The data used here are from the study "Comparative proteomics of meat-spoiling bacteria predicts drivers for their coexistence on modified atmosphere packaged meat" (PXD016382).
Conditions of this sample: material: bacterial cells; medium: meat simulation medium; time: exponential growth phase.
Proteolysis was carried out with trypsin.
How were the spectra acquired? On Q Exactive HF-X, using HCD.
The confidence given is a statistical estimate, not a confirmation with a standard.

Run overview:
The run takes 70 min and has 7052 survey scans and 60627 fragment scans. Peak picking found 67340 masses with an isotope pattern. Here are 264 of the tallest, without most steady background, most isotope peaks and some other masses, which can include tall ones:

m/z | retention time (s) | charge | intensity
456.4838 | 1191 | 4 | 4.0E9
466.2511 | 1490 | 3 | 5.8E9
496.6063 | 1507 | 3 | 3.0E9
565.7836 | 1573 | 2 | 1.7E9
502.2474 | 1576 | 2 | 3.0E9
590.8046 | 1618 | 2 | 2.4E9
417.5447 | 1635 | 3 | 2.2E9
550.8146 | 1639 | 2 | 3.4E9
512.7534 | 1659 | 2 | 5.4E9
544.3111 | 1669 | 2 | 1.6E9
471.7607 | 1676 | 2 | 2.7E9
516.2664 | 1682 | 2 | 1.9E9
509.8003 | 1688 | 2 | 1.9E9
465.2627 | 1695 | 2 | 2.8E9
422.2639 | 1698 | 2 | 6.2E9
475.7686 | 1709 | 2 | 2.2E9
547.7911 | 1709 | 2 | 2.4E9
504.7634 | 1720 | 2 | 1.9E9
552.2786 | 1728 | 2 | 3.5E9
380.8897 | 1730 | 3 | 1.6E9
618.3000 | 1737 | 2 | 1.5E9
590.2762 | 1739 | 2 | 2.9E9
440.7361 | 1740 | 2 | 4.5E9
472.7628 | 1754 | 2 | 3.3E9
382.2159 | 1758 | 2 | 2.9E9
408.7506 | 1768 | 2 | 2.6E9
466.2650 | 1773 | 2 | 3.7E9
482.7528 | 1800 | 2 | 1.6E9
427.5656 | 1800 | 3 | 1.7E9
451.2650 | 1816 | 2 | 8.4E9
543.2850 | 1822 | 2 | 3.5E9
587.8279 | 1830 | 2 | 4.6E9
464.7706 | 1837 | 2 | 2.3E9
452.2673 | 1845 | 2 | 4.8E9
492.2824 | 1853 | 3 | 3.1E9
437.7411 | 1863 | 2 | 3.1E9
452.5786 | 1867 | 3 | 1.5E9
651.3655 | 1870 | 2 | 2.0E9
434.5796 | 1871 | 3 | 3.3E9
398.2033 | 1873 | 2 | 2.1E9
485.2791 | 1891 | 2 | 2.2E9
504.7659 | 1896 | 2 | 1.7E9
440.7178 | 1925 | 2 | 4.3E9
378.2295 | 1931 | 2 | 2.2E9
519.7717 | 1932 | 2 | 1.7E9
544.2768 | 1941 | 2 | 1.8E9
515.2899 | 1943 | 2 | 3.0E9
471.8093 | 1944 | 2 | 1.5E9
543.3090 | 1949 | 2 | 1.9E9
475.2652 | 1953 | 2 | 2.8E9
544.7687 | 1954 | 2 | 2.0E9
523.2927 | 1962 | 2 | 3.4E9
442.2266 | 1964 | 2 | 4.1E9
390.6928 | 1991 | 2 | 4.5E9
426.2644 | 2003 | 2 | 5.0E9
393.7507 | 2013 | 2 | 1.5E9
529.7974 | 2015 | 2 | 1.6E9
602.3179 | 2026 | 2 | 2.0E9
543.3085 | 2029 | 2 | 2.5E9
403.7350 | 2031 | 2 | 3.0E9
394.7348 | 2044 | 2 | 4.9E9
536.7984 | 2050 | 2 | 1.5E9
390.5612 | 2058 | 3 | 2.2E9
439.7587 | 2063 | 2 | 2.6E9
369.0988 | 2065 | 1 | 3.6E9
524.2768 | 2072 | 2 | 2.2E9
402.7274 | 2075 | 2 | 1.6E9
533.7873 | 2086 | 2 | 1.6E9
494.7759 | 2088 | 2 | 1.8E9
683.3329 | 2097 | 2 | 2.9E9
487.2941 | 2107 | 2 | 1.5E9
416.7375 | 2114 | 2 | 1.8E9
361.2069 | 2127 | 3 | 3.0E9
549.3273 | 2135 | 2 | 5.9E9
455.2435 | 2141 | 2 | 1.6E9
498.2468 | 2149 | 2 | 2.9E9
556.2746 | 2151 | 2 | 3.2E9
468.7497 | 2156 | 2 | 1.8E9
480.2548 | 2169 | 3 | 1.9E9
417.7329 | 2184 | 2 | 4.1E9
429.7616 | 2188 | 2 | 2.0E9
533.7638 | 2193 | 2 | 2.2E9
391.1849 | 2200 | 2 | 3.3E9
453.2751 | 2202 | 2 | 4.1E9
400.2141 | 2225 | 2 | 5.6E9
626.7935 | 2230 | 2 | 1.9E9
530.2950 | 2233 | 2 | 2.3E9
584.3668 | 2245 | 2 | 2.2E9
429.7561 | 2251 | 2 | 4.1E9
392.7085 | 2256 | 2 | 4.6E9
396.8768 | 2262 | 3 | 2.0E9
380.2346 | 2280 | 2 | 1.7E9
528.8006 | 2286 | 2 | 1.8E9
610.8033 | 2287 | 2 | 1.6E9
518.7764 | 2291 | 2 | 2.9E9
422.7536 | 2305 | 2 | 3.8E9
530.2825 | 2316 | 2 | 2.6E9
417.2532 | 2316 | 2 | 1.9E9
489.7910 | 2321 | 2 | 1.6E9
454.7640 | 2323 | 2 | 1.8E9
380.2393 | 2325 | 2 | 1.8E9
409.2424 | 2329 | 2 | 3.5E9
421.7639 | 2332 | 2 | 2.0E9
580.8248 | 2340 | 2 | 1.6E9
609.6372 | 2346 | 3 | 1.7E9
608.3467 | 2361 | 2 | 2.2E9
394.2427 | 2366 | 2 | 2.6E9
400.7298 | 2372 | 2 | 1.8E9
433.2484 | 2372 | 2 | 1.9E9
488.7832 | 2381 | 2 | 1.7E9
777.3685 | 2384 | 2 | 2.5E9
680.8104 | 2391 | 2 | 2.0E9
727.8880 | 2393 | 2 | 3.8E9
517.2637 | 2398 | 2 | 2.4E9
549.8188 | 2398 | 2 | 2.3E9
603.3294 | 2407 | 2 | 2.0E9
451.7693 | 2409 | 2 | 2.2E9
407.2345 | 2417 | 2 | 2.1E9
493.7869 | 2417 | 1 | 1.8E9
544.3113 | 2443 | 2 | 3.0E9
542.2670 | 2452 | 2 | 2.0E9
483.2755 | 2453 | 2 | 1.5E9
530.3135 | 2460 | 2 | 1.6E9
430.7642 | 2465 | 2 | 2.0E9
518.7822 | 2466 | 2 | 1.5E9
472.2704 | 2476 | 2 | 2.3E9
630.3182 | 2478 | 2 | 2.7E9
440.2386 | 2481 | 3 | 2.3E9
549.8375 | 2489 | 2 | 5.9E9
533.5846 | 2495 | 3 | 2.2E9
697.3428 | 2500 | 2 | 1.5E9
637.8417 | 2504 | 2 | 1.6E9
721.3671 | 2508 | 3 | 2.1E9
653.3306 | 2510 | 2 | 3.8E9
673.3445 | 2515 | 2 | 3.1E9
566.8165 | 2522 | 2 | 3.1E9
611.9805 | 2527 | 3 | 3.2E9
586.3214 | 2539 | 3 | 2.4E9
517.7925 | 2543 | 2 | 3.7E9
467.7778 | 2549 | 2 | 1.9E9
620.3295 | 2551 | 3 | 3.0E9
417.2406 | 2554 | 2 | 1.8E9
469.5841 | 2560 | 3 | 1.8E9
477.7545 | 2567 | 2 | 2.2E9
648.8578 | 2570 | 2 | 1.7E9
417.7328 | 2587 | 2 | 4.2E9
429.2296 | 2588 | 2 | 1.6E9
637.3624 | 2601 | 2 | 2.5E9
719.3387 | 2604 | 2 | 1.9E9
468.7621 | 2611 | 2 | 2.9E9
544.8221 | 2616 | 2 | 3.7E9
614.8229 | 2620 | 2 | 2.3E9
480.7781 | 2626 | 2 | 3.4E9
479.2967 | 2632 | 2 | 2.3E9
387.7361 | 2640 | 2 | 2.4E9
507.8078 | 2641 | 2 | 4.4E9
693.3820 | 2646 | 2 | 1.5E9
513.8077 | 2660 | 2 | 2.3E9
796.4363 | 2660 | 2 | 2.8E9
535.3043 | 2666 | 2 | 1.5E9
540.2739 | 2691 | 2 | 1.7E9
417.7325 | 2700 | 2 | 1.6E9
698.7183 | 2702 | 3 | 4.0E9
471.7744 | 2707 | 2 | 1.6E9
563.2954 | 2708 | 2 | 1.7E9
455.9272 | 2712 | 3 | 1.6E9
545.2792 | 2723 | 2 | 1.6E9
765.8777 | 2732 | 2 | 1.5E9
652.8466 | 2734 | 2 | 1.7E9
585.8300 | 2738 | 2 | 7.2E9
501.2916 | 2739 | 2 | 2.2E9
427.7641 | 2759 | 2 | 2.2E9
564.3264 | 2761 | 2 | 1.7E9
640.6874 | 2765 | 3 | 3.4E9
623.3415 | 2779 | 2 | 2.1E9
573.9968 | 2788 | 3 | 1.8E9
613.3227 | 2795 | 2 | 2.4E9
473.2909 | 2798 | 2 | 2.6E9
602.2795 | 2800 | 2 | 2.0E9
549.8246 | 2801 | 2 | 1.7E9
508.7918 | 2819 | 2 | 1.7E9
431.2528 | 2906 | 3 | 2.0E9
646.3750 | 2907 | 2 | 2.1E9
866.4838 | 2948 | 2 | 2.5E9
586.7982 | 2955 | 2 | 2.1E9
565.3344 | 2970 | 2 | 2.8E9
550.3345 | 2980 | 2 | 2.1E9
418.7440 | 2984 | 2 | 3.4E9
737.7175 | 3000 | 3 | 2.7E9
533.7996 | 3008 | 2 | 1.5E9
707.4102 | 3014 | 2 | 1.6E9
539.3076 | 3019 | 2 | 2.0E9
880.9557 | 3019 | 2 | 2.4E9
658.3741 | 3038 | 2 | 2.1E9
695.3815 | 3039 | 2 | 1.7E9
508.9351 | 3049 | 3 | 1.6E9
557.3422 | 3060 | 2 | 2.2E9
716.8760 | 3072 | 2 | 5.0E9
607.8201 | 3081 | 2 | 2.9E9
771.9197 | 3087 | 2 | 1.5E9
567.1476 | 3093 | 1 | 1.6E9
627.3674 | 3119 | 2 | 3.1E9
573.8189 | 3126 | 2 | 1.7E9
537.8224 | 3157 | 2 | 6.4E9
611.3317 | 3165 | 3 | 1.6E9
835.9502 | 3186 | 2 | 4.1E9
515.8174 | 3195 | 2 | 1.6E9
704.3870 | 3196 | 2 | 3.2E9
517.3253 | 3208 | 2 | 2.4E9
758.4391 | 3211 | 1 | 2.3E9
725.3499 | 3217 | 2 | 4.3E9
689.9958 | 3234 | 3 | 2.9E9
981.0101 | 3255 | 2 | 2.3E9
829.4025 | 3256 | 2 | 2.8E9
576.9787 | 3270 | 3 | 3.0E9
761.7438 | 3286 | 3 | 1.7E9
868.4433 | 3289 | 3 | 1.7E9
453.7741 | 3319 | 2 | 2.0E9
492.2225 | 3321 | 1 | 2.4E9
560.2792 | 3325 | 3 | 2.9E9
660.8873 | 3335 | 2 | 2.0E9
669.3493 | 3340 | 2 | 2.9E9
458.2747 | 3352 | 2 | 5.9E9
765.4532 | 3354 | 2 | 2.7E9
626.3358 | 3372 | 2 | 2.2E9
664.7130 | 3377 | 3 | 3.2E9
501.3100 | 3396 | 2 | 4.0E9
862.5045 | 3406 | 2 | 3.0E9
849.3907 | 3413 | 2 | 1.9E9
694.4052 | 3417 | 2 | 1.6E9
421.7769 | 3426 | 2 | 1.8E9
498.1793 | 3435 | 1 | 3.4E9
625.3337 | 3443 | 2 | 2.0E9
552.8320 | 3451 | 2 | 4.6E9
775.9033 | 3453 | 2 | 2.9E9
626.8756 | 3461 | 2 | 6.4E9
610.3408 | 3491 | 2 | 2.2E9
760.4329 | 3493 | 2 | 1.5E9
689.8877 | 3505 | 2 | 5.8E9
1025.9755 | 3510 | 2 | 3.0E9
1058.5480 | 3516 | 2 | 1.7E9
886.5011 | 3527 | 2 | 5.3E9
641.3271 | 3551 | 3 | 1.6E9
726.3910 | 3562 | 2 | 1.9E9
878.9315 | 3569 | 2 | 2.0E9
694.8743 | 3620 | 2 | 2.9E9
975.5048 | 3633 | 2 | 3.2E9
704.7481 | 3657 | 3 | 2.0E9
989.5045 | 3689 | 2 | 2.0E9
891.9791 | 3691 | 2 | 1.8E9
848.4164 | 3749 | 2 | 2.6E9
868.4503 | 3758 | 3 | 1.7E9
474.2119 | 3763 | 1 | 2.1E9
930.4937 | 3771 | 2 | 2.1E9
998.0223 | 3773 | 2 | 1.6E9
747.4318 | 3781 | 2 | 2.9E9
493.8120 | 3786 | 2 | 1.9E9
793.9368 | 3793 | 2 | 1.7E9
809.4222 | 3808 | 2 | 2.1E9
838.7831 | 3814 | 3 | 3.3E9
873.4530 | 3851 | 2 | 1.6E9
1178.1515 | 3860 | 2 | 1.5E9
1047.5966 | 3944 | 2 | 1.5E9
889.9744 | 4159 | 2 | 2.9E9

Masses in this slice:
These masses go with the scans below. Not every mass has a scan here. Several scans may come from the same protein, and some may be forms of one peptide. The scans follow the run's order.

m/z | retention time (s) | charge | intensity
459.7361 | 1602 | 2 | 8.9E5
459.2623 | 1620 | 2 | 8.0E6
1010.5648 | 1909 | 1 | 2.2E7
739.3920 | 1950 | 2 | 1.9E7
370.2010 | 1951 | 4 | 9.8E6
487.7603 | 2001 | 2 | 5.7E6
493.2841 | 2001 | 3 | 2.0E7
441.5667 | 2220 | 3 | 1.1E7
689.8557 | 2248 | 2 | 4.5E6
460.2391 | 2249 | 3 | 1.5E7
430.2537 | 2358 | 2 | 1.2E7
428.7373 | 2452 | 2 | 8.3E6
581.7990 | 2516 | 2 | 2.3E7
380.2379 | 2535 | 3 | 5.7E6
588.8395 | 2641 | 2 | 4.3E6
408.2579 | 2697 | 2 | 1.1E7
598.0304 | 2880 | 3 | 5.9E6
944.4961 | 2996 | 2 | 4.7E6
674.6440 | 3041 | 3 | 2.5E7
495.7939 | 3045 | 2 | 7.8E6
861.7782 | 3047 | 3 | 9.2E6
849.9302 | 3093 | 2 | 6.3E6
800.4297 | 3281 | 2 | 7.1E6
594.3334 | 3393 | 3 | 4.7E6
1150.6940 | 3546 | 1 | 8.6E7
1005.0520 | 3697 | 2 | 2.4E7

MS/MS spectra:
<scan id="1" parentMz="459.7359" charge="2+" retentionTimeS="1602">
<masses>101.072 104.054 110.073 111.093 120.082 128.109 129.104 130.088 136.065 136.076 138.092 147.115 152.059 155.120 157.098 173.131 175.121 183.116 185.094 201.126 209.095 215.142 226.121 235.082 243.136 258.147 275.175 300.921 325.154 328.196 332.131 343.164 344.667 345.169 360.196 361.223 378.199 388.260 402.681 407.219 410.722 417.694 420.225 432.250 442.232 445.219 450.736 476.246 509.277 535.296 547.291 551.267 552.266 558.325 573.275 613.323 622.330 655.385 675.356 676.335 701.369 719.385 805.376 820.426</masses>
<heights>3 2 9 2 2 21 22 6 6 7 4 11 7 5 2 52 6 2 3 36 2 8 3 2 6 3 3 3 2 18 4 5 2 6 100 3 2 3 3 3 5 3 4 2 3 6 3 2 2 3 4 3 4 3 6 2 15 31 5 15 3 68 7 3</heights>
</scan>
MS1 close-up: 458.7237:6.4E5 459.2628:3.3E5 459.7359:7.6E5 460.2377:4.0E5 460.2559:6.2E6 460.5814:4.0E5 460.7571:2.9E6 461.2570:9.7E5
ID: IEEADVSR
ID confidence: good
Protein: Putative pre-16S rRNA nuclease (ruvX, A0AB35G075)
Annotation: y1 = 175.121 | a2 = 215.142 | b2 = 243.136 | y3 = 361.223 | precursor-H2O 2+ = 450.736 | y4 = 476.246 | y5 = 547.291 | y6 = 676.335 | y7 = 805.376

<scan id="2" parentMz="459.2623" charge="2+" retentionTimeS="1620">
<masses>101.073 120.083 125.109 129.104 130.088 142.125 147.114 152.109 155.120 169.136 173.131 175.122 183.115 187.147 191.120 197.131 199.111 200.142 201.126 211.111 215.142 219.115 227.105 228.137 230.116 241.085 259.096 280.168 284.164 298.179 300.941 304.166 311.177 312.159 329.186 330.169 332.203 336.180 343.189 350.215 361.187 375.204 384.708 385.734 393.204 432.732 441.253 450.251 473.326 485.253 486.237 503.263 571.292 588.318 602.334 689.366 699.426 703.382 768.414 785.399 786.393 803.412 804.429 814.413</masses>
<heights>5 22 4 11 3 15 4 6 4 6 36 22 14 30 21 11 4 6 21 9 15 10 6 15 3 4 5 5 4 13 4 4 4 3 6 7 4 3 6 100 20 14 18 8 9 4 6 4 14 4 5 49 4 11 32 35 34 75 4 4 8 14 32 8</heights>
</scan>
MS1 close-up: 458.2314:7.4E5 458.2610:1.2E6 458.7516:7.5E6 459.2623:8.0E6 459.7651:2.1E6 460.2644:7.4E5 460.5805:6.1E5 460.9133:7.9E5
ID: LTTVQAER
ID confidence: firm
Protein: Putative pre-16S rRNA nuclease (ruvX, A0AB35G075)
Annotation: immonium Q = 101.073 | y1 = 175.122 | a2 = 187.147 | b2-H2O = 197.131 | b2 = 215.142 | b3-H2O = 298.179 | y2 = 304.166 | internal TVQ-H2O = 311.177 | internal TVQ = 329.186 | y6-H2O 2+ = 343.189 | y3 = 375.204 | y4-H2O = 485.253 | y4-NH3 = 486.237 | y4 = 503.263 | y5 = 602.334 | y6 = 703.382 | y7 = 804.429

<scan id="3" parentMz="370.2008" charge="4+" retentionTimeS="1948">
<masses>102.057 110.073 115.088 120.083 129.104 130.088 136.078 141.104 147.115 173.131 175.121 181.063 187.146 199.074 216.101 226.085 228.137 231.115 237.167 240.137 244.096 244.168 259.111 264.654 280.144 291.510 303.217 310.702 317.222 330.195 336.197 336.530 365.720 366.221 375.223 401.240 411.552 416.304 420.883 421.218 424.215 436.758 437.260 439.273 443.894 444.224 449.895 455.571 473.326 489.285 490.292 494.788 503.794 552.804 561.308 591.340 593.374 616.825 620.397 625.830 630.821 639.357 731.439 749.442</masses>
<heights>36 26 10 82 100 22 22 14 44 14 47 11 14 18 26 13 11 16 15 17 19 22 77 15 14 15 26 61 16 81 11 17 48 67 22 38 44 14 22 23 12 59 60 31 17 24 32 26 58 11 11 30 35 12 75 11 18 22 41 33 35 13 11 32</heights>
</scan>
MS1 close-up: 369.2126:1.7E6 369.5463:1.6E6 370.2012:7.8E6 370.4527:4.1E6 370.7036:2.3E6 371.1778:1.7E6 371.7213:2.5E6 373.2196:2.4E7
ID: INEDEKEFGLKR
ID confidence: firm
Protein: Putative pre-16S rRNA nuclease (ruvX, A0AB35G075)
Annotation: immonium E = 102.057 | immonium F = 120.083 | y1 = 175.121 | b2 = 228.137 | y4 2+ = 237.167 | y2 = 303.217 | y5 2+ = 310.702 | y8 3+ = 336.197 | y6-H2O 2+ = 366.221 | y6 2+ = 375.223 | y3 = 416.304 | y7 2+ = 439.273 | y11 3+ = 455.571 | y4 = 473.326 | y8-H2O 2+ = 494.788 | y8 2+ = 503.794 | y9 2+ = 561.308 | y10-H2O 2+ = 616.825 | y5 = 620.397 | y10 2+ = 625.830 | y6 = 749.442

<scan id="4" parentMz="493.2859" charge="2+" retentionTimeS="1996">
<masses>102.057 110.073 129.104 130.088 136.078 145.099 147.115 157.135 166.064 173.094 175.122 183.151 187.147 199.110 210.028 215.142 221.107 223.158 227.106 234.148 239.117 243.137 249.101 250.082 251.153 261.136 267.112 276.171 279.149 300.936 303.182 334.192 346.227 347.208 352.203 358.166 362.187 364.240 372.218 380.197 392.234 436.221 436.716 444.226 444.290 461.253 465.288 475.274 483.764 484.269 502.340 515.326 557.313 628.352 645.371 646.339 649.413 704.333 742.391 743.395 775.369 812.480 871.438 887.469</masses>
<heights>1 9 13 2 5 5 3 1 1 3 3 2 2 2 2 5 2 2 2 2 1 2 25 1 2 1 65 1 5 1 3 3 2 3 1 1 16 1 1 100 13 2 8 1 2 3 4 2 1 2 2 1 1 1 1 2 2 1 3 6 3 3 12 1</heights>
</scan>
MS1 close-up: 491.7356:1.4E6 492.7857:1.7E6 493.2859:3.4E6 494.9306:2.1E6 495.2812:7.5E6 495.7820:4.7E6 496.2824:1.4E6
ID: TAYFGGIKK as its M+1 isotope
ID confidence: good
Protein: 3-hydroxyacyl-[acyl-carrier-protein] dehydratase FabZ (fabZ, A0AB35FXX7)
Annotation: y1-H2O = 129.104 | y1-NH3 = 130.088 | immonium Y = 136.078 | a2 = 145.099 | y1 = 147.115 | b2 = 173.094 | precursor-NH3 2+ = 484.269 | y5 = 502.340 | y6 = 649.413 | y7 = 812.480

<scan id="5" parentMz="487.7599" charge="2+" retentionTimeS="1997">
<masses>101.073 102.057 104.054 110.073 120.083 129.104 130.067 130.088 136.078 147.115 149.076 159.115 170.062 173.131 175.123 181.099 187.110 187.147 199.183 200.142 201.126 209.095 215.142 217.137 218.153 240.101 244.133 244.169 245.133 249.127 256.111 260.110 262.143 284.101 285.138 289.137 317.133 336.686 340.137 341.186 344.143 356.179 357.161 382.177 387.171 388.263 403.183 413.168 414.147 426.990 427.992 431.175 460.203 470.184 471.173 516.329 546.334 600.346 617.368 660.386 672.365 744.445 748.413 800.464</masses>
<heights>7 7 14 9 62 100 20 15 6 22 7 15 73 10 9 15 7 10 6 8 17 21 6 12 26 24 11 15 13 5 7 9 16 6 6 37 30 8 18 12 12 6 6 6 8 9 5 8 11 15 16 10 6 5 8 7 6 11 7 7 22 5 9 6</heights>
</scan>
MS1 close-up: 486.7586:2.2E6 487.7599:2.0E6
ID: unidentified

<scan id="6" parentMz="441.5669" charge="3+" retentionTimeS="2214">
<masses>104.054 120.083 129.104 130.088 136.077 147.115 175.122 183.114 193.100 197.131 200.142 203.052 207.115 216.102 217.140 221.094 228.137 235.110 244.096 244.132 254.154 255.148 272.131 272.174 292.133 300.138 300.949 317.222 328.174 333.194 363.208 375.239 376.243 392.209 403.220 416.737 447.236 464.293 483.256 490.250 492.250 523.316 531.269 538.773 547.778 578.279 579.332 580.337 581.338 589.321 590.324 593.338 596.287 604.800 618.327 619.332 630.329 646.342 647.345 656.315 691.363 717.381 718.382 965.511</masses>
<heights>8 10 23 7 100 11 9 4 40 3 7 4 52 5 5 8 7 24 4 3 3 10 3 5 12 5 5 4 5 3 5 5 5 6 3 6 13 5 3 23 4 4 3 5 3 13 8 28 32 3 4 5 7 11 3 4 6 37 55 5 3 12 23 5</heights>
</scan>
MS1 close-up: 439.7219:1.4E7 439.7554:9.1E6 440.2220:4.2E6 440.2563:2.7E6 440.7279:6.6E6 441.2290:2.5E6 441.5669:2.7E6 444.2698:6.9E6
ID: INEDEKEFGLK as its M+1 isotope
ID confidence: good
Protein: Putative pre-16S rRNA nuclease (ruvX, A0AB35G075)
Annotation: immonium F = 120.083 | y1-H2O = 129.104 | y1-NH3 = 130.088 | y1 = 147.115 | a2 = 200.142 | b2 = 228.137 | y3 = 317.222 | y7-H2O 2+ = 416.737 | y4 = 464.293 | y8 2+ = 483.256 | y9-H2O 2+ = 538.773 | y9 2+ = 547.778 | y5 = 593.338 | y10-NH3 2+ = 596.287 | y10 2+ = 604.800 | y8 = 965.511

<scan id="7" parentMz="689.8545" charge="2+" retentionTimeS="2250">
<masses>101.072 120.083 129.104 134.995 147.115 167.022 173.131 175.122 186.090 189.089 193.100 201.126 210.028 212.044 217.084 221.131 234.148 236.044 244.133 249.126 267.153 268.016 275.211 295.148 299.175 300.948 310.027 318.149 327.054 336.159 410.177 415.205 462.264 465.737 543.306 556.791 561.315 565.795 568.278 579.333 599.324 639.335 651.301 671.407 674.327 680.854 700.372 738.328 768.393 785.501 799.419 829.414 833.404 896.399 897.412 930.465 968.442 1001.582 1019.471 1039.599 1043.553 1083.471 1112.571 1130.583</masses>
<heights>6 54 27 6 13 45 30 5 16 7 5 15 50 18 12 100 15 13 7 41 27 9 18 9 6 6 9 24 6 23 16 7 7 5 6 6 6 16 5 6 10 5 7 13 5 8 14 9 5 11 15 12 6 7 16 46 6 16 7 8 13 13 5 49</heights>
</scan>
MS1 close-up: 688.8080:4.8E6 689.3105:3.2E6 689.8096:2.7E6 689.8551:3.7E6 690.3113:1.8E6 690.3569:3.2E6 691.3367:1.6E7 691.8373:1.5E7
ID: TFSITETHVESK
ID confidence: firm
Protein: DUF4097 family beta strand repeat protein (KII88_02240, A0AB35FY60)
Annotation: immonium F = 120.083 | y1-H2O = 129.104 | y1 = 147.115 | internal SI-CO = 173.131 | internal ES-CO = 189.089 | internal SI = 201.126 | internal ES = 217.084 | a2 = 221.131 | y2 = 234.148 | b2 = 249.126 | b3-H2O = 318.149 | b3 = 336.159 | y4 = 462.264 | y8 2+ = 465.737 | y10-H2O 2+ = 556.791 | y10 2+ = 565.795 | y5 = 599.324 | y11 2+ = 639.335 | precursor-H2O 2+ = 680.854 | y6 = 700.372 | y7 = 829.414 | y8 = 930.465 | y9 = 1043.553 | y10-H2O = 1112.571 | y10 = 1130.583

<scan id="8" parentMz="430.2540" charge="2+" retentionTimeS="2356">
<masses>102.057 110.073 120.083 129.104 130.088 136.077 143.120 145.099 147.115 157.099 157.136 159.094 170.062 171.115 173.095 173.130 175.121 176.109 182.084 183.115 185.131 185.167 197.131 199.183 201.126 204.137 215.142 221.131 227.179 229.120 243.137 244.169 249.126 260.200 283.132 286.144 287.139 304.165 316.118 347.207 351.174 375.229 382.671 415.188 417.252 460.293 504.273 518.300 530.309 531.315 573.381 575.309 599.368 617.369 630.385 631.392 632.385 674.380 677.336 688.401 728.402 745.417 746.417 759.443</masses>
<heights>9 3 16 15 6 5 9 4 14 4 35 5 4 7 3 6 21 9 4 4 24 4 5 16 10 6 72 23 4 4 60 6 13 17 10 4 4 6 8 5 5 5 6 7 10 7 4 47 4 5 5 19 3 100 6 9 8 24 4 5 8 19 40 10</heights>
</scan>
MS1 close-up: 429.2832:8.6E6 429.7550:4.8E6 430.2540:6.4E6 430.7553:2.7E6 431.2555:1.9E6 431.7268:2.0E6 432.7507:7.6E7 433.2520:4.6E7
ID: LEVTIER
ID confidence: firm
Protein: 3-hydroxyacyl-[acyl-carrier-protein] dehydratase FabZ (fabZ, A0AB35FXX7)
Annotation: immonium E = 102.057 | internal VT-CO = 173.130 | y1 = 175.121 | internal VT-H2O = 183.115 | internal VT = 201.126 | a2 = 215.142 | internal EV = 229.120 | b2 = 243.137 | y2-NH3 = 287.139 | y2 = 304.165 | y3 = 417.252 | y4 = 518.300 | y5 = 617.369 | y6-H2O = 728.402 | y6 = 746.417

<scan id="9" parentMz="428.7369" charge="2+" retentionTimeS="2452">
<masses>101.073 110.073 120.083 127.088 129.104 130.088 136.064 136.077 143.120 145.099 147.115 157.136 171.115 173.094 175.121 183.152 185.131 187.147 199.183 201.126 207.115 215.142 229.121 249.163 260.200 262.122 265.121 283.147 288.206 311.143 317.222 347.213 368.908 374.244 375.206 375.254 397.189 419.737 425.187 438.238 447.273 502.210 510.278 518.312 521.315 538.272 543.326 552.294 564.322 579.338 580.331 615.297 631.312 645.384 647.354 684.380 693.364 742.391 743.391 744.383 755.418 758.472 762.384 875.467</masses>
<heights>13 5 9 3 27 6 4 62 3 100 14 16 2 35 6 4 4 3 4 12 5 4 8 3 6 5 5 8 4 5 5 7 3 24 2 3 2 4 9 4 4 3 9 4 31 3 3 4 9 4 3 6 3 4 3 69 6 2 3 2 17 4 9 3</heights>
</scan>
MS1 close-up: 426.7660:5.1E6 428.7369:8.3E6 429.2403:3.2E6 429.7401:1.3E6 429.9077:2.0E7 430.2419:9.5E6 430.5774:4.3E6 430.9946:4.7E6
ID: TAYFGGIK
ID confidence: firm
Protein: 3-hydroxyacyl-[acyl-carrier-protein] dehydratase FabZ (fabZ, A0AB35FXX7)
Annotation: immonium F = 120.083 | y1-H2O = 129.104 | y1-NH3 = 130.088 | immonium Y = 136.077 | internal GI-CO = 143.120 | a2 = 145.099 | y1 = 147.115 | internal GI = 171.115 | b2 = 173.094 | y2 = 260.200 | internal FGG = 262.122 | internal YF-CO = 283.147 | internal YF = 311.143 | y3 = 317.222 | y4 = 374.244 | internal FGGI = 375.206 | internal YFGG = 425.187 | y5 = 521.315 | y6 = 684.380 | y7 = 755.418

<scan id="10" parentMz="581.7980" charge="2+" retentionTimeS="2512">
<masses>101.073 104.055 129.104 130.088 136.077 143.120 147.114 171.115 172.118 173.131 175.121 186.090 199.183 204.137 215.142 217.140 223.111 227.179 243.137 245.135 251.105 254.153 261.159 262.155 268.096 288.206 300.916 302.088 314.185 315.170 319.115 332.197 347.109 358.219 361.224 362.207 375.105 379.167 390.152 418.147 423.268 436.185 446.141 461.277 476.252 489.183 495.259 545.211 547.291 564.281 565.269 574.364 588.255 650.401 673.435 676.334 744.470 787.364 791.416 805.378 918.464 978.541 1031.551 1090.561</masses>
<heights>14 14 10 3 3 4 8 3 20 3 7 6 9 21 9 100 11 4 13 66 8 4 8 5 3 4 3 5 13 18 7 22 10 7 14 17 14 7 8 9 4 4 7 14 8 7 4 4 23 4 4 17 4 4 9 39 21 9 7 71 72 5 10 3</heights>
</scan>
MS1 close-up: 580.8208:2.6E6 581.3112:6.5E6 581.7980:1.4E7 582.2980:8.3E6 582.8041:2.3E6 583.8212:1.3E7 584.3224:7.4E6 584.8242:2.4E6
Compared with scan 1, the neutral mass is about 244.12 Da heavier. Recurring here: that scan's y1, y3, y4, y5, y6 and y7.
ID: MLIEEADVSR
ID confidence: firm
Protein: Putative pre-16S rRNA nuclease (ruvX, A0AB35G075)
Annotation: immonium M = 104.055 | y1 = 175.121 | internal LI-CO = 199.183 | internal IE-CO = 215.142 | a2 = 217.140 | internal LI = 227.179 | internal IE = 243.137 | b2 = 245.135 | y2 = 262.155 | b3 = 358.219 | y3 = 361.224 | y4 = 476.252 | y5 = 547.291 | y6 = 676.334 | y7-H2O = 787.364 | y7 = 805.378 | y8 = 918.464 | y9 = 1031.551

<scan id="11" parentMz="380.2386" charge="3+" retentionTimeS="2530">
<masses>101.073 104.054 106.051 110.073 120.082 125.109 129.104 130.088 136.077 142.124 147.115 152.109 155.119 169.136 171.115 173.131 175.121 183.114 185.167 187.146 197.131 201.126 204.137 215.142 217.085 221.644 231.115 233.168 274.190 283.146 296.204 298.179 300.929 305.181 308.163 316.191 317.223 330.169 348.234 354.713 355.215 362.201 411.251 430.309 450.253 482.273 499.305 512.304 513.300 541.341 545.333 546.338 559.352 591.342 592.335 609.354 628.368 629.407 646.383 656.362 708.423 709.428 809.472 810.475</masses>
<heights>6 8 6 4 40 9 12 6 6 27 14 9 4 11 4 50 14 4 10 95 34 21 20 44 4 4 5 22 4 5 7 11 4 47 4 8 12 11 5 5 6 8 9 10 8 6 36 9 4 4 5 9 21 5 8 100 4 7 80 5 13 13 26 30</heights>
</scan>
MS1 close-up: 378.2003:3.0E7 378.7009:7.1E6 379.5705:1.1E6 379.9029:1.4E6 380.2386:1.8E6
ID: LTITVPTHVR as its M+2 isotope
ID confidence: firm
Protein: DUF4097 family beta strand repeat protein (KII88_02240, A0AB35FY60)
Annotation: immonium H = 110.073 | y1 = 175.121 | a2 = 187.146 | b2-H2O = 197.131 | b2 = 215.142 | y2 = 274.190 | internal TVP = 298.179 | y5 2+ = 305.181 | internal TIT = 316.191 | y6 2+ = 354.713 | y6 2+ M+1 = 355.215 | y3 = 411.251 | y4 = 512.304 | y5-H2O = 591.342 | y5 = 609.354 | y6 = 708.423 | y6 M+1 = 709.428 | y7 = 809.472 | y7 M+1 = 810.475

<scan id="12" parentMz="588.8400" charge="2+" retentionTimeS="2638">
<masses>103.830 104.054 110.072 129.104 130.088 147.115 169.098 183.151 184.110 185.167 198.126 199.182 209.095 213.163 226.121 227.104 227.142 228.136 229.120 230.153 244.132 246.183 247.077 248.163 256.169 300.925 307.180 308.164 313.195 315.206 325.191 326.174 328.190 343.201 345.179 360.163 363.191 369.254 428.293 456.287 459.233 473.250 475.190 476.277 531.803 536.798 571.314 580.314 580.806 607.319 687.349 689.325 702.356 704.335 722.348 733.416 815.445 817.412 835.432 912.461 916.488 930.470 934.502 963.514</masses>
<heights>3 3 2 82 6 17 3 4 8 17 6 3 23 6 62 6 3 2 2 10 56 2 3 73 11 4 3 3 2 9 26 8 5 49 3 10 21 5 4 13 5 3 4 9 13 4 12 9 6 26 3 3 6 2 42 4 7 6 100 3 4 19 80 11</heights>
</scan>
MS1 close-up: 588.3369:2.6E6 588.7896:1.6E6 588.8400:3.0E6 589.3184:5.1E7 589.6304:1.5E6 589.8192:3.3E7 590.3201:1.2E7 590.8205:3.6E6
ID: none found

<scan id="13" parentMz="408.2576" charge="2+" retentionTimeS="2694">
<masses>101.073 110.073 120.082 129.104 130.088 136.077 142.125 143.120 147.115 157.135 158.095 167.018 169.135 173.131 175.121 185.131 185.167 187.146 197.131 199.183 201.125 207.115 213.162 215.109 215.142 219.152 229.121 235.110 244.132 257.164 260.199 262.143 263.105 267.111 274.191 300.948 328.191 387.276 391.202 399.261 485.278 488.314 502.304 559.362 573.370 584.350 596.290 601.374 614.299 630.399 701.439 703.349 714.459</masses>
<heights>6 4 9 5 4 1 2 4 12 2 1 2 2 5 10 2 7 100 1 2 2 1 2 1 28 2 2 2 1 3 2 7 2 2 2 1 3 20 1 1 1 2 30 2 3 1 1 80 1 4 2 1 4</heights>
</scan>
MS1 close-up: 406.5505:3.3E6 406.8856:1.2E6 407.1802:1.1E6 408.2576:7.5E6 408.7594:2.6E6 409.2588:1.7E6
ID: TLVDIVR
ID confidence: firm
Protein: N-(5'-phosphoribosyl)anthranilate isomerase (trpF, A0AB35FZV7)
Annotation: y1-NH3 = 158.095 | y1 = 175.121 | internal LV-CO = 185.167 | a2 = 187.146 | b2-H2O = 197.131 | internal DI-CO = 201.125 | internal LV = 213.162 | b2 = 215.142 | internal DI = 229.121 | y2-NH3 = 257.164 | y2 = 274.191 | internal LVD = 328.191 | y3 = 387.276 | y4-NH3 = 485.278 | y4 = 502.304 | y5-NH3 = 584.350 | y5 = 601.374 | y6 = 714.459

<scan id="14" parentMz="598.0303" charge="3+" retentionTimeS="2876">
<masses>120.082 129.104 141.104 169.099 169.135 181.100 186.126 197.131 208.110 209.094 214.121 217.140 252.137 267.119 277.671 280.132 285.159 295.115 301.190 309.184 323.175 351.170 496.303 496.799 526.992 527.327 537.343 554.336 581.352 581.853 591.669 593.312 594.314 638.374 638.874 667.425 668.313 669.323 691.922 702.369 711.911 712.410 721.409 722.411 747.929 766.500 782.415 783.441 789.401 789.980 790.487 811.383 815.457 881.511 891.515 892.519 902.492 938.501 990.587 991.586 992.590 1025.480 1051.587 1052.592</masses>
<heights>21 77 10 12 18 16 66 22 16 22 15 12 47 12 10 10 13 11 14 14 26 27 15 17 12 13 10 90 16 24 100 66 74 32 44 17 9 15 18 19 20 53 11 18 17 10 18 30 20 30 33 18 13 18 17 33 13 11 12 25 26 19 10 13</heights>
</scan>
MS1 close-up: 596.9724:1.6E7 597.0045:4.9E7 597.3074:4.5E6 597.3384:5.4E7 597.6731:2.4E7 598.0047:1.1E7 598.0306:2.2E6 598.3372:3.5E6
ID: NVPVIQVVKPQQAMLK
ID confidence: speculative
Protein: N-(5'-phosphoribosyl)anthranilate isomerase (trpF, A0AB35FZV7), if the peptide is right
Annotation: y1-H2O = 129.104 | a2 = 186.126 | b2 = 214.121 | y12 2+ = 691.922 | y14 2+ = 789.980 | y14 2+ M+1 = 790.487 | y7 = 815.457

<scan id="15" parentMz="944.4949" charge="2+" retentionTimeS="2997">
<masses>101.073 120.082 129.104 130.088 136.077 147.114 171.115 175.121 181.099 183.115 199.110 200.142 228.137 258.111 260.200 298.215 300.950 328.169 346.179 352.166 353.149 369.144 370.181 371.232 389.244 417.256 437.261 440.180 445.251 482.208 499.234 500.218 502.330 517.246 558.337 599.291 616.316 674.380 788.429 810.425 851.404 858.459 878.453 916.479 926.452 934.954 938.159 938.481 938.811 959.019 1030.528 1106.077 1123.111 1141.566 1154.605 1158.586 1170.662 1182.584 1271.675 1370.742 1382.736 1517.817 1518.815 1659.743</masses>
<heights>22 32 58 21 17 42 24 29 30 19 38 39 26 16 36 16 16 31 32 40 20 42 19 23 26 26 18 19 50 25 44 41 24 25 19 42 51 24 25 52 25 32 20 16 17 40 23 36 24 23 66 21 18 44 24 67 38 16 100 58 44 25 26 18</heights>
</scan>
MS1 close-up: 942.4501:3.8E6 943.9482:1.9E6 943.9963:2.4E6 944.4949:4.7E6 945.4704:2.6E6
ID: GNPTFVIQNQNGDIEIK as its M+1 isotope
ID confidence: firm
Protein: DUF4097 family beta strand repeat protein (KII88_02240, A0AB35FY60)
Annotation: immonium Q = 101.073 | immonium F = 120.082 | y1-H2O = 129.104 | y1-NH3 = 130.088 | y1 = 147.114 | internal PT-CO = 171.115 | internal PT-H2O = 181.099 | internal PT = 199.110 | y2 = 260.200 | internal PTF-H2O = 328.169 | internal PTF = 346.179 | b4-H2O = 352.166 | b4-NH3 = 353.149 | y3-H2O = 371.232 | y3 = 389.244 | internal PTFV = 445.251 | b5-H2O = 499.234 | b5-NH3 = 500.218 | y4 = 502.330 | b5 = 517.246 | internal PTFVI = 558.337 | b6-NH3 = 599.291 | b6 = 616.316 | y6 = 674.380 | y7 = 788.429 | y15 2+ = 858.459 | y8 = 916.479 | y9 = 1030.528 | y10-NH3 = 1141.566 | y10 = 1158.586 | y11 = 1271.675 | y12 = 1370.742 | y13 = 1517.817 | y13 M+1 = 1518.815

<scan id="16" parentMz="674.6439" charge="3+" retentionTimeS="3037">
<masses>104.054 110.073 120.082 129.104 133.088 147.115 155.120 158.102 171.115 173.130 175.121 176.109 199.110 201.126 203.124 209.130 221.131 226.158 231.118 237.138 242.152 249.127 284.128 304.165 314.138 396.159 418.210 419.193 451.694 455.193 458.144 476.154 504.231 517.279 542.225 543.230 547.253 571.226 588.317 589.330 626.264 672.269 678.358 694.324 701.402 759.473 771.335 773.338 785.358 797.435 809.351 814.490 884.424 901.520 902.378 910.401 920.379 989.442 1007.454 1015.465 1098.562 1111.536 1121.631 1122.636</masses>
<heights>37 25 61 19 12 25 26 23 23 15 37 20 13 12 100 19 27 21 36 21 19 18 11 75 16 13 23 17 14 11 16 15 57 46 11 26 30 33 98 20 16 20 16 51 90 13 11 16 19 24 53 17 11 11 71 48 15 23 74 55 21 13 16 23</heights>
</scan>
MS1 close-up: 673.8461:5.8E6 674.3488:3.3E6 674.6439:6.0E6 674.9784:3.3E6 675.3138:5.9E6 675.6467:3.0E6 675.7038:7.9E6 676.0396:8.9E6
ID: MVEEHFELPTDFQDER
ID confidence: firm
Protein: Putative pre-16S rRNA nuclease (ruvX, A0AB35G075)
Annotation: immonium M = 104.054 | immonium H = 110.073 | immonium F = 120.082 | internal PT-CO = 171.115 | y1 = 175.121 | internal PT = 199.110 | a2 = 203.124 | b2 = 231.118 | y2 = 304.165 | internal PTD = 314.138 | internal EEH = 396.159 | y3 = 419.193 | b7 2+ = 451.694 | y8 2+ = 504.231 | internal EEHF = 543.230 | y4 = 547.253 | b5 = 626.264 | y5 = 694.324 | b6 = 773.338 | y6 = 809.351 | b7 = 902.378 | y7 = 910.401 | y8-H2O = 989.442 | y8 = 1007.454 | b8 = 1015.465

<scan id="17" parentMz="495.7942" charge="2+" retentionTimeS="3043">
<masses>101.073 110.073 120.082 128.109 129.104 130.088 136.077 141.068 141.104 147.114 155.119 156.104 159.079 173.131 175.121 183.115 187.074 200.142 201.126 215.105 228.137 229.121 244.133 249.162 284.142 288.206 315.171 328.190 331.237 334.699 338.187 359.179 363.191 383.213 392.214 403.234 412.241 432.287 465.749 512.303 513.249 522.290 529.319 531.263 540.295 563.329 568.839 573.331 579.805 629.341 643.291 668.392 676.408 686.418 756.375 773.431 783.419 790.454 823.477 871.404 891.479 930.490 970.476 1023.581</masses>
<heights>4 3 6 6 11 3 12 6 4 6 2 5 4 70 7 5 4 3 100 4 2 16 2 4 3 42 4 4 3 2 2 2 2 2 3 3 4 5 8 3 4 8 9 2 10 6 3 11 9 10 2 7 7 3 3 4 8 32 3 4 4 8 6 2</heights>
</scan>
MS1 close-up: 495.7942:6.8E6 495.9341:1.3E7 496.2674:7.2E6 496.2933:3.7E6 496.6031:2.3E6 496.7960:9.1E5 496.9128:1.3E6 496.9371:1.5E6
ID: TVNLMTALK
ID confidence: firm
Protein: N-(5'-phosphoribosyl)anthranilate isomerase (trpF, A0AB35FZV7)
Annotation: y1-H2O = 129.104 | y1-NH3 = 130.088 | y1 = 147.114 | a2 = 173.131 | b2-H2O = 183.115 | internal NL-CO = 200.142 | b2 = 201.126 | internal NL = 228.137 | b3 = 315.171 | y3 = 331.237 | internal NLM = 359.179 | y4 = 432.287 | y5 = 563.329 | y6 = 676.408 | y7-NH3 = 773.431 | y7 = 790.454
Probably mixed in: ADYITVHIPLTDK/3 at m/z 495.94, with b2 = 187.074 | y3 = 363.191 | y5 = 573.331 | y6 = 686.418 | y7 = 823.477

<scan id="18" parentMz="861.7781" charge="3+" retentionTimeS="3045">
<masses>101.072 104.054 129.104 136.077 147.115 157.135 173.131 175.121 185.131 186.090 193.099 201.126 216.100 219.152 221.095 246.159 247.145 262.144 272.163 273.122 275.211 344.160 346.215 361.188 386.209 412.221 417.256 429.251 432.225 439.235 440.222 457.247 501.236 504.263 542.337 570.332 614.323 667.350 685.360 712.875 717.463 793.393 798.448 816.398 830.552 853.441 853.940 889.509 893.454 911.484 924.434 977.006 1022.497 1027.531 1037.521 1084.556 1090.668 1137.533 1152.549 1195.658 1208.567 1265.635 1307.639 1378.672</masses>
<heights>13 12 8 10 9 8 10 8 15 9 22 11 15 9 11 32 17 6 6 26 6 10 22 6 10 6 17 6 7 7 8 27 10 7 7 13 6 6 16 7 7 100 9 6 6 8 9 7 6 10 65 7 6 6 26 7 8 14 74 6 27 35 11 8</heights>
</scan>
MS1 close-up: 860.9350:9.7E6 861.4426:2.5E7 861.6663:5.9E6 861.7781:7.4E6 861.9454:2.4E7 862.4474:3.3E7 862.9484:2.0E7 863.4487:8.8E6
ID: VTSQNTMVDVQNAAANLHNVTIDK
ID confidence: good
Protein: DUF4097 family beta strand repeat protein (KII88_02240, A0AB35FY60)
Annotation: immonium Q = 101.072 | immonium M = 104.054 | y1-H2O = 129.104 | y1 = 147.115 | a2 = 173.131 | b2 = 201.126 | y2 = 262.144 | y16-NH3 2+ = 853.441 | y16-NH3 2+ M+1 = 853.940 | y17 2+ = 911.484 | y18 2+ = 977.006 | y19 2+ = 1027.531 | y20 2+ = 1084.556 | y11 = 1195.658
Probably mixed in: LASGQIDIMPTYADAR/2 at m/z 861.44, with y1 = 175.121 | b2 = 185.131 | y2 = 246.159 | b3 = 272.163 | y3 = 361.188 | y4 = 432.225 | b5 = 457.247 | b6 = 570.332 | b7 = 685.360 | y7 = 793.393 | b8 = 798.448 | y8 = 924.434 | y9 = 1037.521 | y10 = 1152.549 | y11 = 1265.635

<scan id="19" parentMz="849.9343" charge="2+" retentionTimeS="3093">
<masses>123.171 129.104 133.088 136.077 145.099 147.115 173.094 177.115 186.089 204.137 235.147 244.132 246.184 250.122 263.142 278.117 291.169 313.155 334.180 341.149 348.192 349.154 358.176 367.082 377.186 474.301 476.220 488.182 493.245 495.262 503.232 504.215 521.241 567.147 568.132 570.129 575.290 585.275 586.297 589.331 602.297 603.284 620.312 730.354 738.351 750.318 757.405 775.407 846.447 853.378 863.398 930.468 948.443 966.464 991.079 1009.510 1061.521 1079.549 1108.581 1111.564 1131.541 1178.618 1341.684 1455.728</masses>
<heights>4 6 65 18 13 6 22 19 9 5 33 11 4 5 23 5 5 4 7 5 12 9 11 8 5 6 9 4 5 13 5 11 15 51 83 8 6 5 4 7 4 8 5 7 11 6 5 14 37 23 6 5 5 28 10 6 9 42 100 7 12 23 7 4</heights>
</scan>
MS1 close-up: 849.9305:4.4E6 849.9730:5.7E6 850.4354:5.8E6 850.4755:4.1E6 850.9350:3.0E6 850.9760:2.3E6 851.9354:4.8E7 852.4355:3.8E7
ID: TAANYVLLDNEFGSGK
ID confidence: firm
Protein: N-(5'-phosphoribosyl)anthranilate isomerase (trpF, A0AB35FZV7)
Annotation: y1-H2O = 129.104 | immonium Y = 136.077 | a2 = 145.099 | y1 = 147.115 | b2 = 173.094 | y2 = 204.137 | b3 = 244.132 | y3 = 291.169 | b4-NH3 = 341.149 | y4 = 348.192 | internal ANY = 349.154 | b4 = 358.176 | internal NYV = 377.186 | a5 = 493.245 | y5 = 495.262 | b5-H2O = 503.232 | b5-NH3 = 504.215 | b5 = 521.241 | b6-H2O = 602.297 | b6-NH3 = 603.284 | b6 = 620.312 | y7 = 738.351 | y8 = 853.378 | y9 = 966.464 | y10 = 1079.549 | y11 = 1178.618 | y12 = 1341.684 | y13 = 1455.728

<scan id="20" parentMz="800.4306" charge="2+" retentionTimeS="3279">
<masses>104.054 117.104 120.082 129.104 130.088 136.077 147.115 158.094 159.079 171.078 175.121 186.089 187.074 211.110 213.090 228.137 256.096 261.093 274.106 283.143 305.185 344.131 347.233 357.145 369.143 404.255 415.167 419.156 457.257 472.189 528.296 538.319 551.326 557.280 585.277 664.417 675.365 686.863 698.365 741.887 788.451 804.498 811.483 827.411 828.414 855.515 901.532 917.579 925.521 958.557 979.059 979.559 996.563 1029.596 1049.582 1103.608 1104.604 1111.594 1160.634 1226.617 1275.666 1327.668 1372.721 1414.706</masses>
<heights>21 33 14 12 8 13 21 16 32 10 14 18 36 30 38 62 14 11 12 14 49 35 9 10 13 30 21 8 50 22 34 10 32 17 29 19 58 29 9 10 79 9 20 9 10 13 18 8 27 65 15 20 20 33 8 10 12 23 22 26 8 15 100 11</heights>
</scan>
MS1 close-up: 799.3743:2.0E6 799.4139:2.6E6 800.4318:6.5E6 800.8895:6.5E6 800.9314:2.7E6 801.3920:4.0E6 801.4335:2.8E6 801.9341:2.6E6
ID: VQPDMAGIIFAPGQR
ID confidence: firm
Protein: N-(5'-phosphoribosyl)anthranilate isomerase (trpF, A0AB35FZV7)
Annotation: immonium M = 104.054 | immonium F = 120.082 | y1-NH3 = 158.094 | y1 = 175.121 | b2-NH3 = 211.110 | internal PD = 213.090 | b2 = 228.137 | internal PGQ = 283.143 | internal PDM = 344.131 | internal PDMA = 415.167 | y4 = 457.257 | internal QPDM = 472.189 | y5 = 528.296 | internal PDMAGI = 585.277 | y6 = 675.365 | y13 2+ = 686.863 | y14-H2O 2+ = 741.887 | y7 = 788.451 | y8 = 901.532 | y9 = 958.557 | y10 = 1029.596 | y11 = 1160.634 | y12 = 1275.666 | y13 = 1372.721
Probably mixed in: NASTDDANFLFVGTK/2 at m/z 800.39, with y1 = 147.115 | b2 = 186.089 | y3 = 305.185 | y4 = 404.255 | y5 = 551.326 | y7 = 811.483 | y8 = 925.521 | y9 = 996.563 | y10 = 1111.594 | y11 = 1226.617 | y12 = 1327.668 | y13 = 1414.706

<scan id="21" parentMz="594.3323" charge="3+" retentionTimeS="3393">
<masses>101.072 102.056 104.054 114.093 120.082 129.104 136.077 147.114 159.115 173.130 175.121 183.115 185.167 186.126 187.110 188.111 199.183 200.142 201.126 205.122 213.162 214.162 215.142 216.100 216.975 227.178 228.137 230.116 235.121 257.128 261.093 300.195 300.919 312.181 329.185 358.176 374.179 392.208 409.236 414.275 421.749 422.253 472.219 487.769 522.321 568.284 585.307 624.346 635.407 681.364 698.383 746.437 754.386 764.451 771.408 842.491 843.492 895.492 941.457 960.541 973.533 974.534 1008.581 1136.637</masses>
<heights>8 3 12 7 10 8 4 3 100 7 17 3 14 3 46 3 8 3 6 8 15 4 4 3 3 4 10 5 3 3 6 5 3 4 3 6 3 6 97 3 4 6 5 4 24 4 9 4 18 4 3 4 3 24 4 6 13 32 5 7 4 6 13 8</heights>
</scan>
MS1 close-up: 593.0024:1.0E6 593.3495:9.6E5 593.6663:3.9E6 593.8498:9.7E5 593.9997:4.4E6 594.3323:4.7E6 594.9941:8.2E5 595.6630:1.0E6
ID: SVLNTQQIMEIIPHR as its M+2 isotope
ID confidence: firm
Protein: 3-hydroxyacyl-[acyl-carrier-protein] dehydratase FabZ (fabZ, A0AB35FXX7)
Annotation: immonium Q = 101.072 | immonium E = 102.056 | immonium M = 104.054 | a2 = 159.115 | y1 = 175.121 | internal VL-CO = 185.167 | b2 = 187.110 | b2 M+1 = 188.111 | internal II-CO = 199.183 | internal LN-CO = 200.142 | y3 2+ = 205.122 | internal VL = 213.162 | internal NT = 216.100 | internal II = 227.178 | internal LN = 228.137 | internal TQ = 230.116 | internal PH = 235.121 | internal QQ = 257.128 | internal ME = 261.093 | b3 = 300.195 | y2 = 312.181 | internal LNT = 329.185 | internal TQQ = 358.176 | internal IME = 374.179 | y3-NH3 = 392.208 | y3 = 409.236 | internal NTQQ = 472.219 | y4 = 522.321 | y5 = 635.407 | y6-H2O = 746.437 | b7-NH3 = 754.386 | y6 = 764.451 | b7 = 771.408 | y7 = 895.492 | y8 = 1008.581 | y9 = 1136.637

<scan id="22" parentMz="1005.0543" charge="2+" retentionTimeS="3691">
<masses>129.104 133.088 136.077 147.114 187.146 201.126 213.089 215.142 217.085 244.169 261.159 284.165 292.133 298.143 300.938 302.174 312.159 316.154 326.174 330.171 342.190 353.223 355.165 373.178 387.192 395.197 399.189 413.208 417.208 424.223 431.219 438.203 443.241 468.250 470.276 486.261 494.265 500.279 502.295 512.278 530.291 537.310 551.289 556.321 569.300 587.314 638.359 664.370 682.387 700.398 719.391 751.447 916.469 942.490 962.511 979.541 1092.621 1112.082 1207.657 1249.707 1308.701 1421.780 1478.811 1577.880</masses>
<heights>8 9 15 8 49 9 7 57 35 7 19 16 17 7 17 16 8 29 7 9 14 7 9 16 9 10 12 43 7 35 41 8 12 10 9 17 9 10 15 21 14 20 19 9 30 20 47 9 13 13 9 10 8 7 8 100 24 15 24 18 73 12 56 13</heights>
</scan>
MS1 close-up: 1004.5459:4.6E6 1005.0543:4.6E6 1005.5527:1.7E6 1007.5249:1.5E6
ID: TLSEVGITDIPMITIYNK as its M+1 isotope
ID confidence: good
Protein: GTPase HflX (hflX, A0AB35G029)
Annotation: y1-H2O = 129.104 | immonium Y = 136.077 | y1 = 147.114 | a2 = 187.146 | internal LS = 201.126 | b2 = 215.142 | internal SE = 217.085 | y2 = 261.159 | b3-H2O = 284.165 | internal SEV-H2O = 298.143 | b3 = 302.174 | internal LSE-H2O = 312.159 | internal SEV = 316.154 | internal DIP = 326.174 | internal LSE = 330.171 | internal IPM = 342.190 | internal SEVG = 373.178 | internal GITD = 387.192 | b4-H2O = 413.208 | y3 = 424.223 | b4 = 431.219 | internal PMIT = 443.241 | a5 = 502.295 | b5-H2O = 512.278 | b5 = 530.291 | y4 = 537.310 | internal PMITI = 556.321 | b6-H2O = 569.300 | b6 = 587.314 | y5 = 638.359 | b7-H2O = 682.387 | b7 = 700.398 | internal PMITIY = 719.391 | y6 = 751.447 | b9 = 916.469 | y8-NH3 = 962.511 | y8 = 979.541 | y9 = 1092.621 | y10 = 1207.657 | y11 = 1308.701 | y12 = 1421.780 | y13 = 1478.811 | y14 = 1577.880

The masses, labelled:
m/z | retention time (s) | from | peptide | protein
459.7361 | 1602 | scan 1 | IEEADVSR | ruvX
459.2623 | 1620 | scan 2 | LTTVQAER | ruvX
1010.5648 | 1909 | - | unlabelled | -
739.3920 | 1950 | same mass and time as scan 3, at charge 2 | INEDEKEFGLKR | ruvX
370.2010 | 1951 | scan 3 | INEDEKEFGLKR | ruvX
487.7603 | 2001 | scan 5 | unlabelled | -
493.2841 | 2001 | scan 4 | TAYFGGIKK as its M+1 isotope | fabZ
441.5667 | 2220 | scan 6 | INEDEKEFGLK as its M+1 isotope | ruvX
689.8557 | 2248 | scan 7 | TFSITETHVESK | DUF4097 family beta strand repeat protein (A0AB35FY60)
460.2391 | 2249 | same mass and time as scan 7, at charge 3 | TFSITETHVESK | DUF4097 family beta strand repeat protein (A0AB35FY60)
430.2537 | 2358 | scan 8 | LEVTIER | fabZ
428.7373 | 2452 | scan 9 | TAYFGGIK | fabZ
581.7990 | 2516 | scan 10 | MLIEEADVSR | ruvX
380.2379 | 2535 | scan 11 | LTITVPTHVR as its M+2 isotope | DUF4097 family beta strand repeat protein (A0AB35FY60)
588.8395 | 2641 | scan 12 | unlabelled | -
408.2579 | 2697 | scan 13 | TLVDIVR | trpF
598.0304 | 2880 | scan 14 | NVPVIQVVKPQQAMLK (only a guess) | trpF, if the peptide is right
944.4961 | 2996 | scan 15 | GNPTFVIQNQNGDIEIK as its M+1 isotope | DUF4097 family beta strand repeat protein (A0AB35FY60)
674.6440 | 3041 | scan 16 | MVEEHFELPTDFQDER | ruvX
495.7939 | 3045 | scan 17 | TVNLMTALK | trpF
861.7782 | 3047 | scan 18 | VTSQNTMVDVQNAAANLHNVTIDK | DUF4097 family beta strand repeat protein (A0AB35FY60)
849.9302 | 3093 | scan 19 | TAANYVLLDNEFGSGK | trpF
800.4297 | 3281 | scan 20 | VQPDMAGIIFAPGQR | trpF
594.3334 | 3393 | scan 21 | SVLNTQQIMEIIPHR as its M+2 isotope | fabZ
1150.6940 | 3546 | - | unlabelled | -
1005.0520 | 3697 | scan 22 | TLSEVGITDIPMITIYNK as its M+1 isotope | hflX

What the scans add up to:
- Scans 1, 2, 3, 6, 10 and 16: 6 peptides of Putative pre-16S rRNA nuclease (ruvX, A0AB35G075). These scans cover residues 33-44 and 82-115 of its 143 residues.
- Scans 4, 8, 9 and 21: 4 peptides of 3-hydroxyacyl-[acyl-carrier-protein] dehydratase FabZ (fabZ, A0AB35FXX7). These scans cover residues 2-16, 84-92 and 107-113 of its 143 residues.
- Scans 7, 11, 15 and 18: 4 peptides of DUF4097 family beta strand repeat protein (KII88_02240, A0AB35FY60). These scans cover residues 80-91, 130-139, 176-199 and 279-295 of its 295 residues.
- Scans 13, 17, 19 and 20: 4 peptides of N-(5'-phosphoribosyl)anthranilate isomerase (trpF, A0AB35FZV7). These scans cover residues 21-35, 37-45, 114-129 and 188-194 of its 195 residues. Scan 14 may belong here too.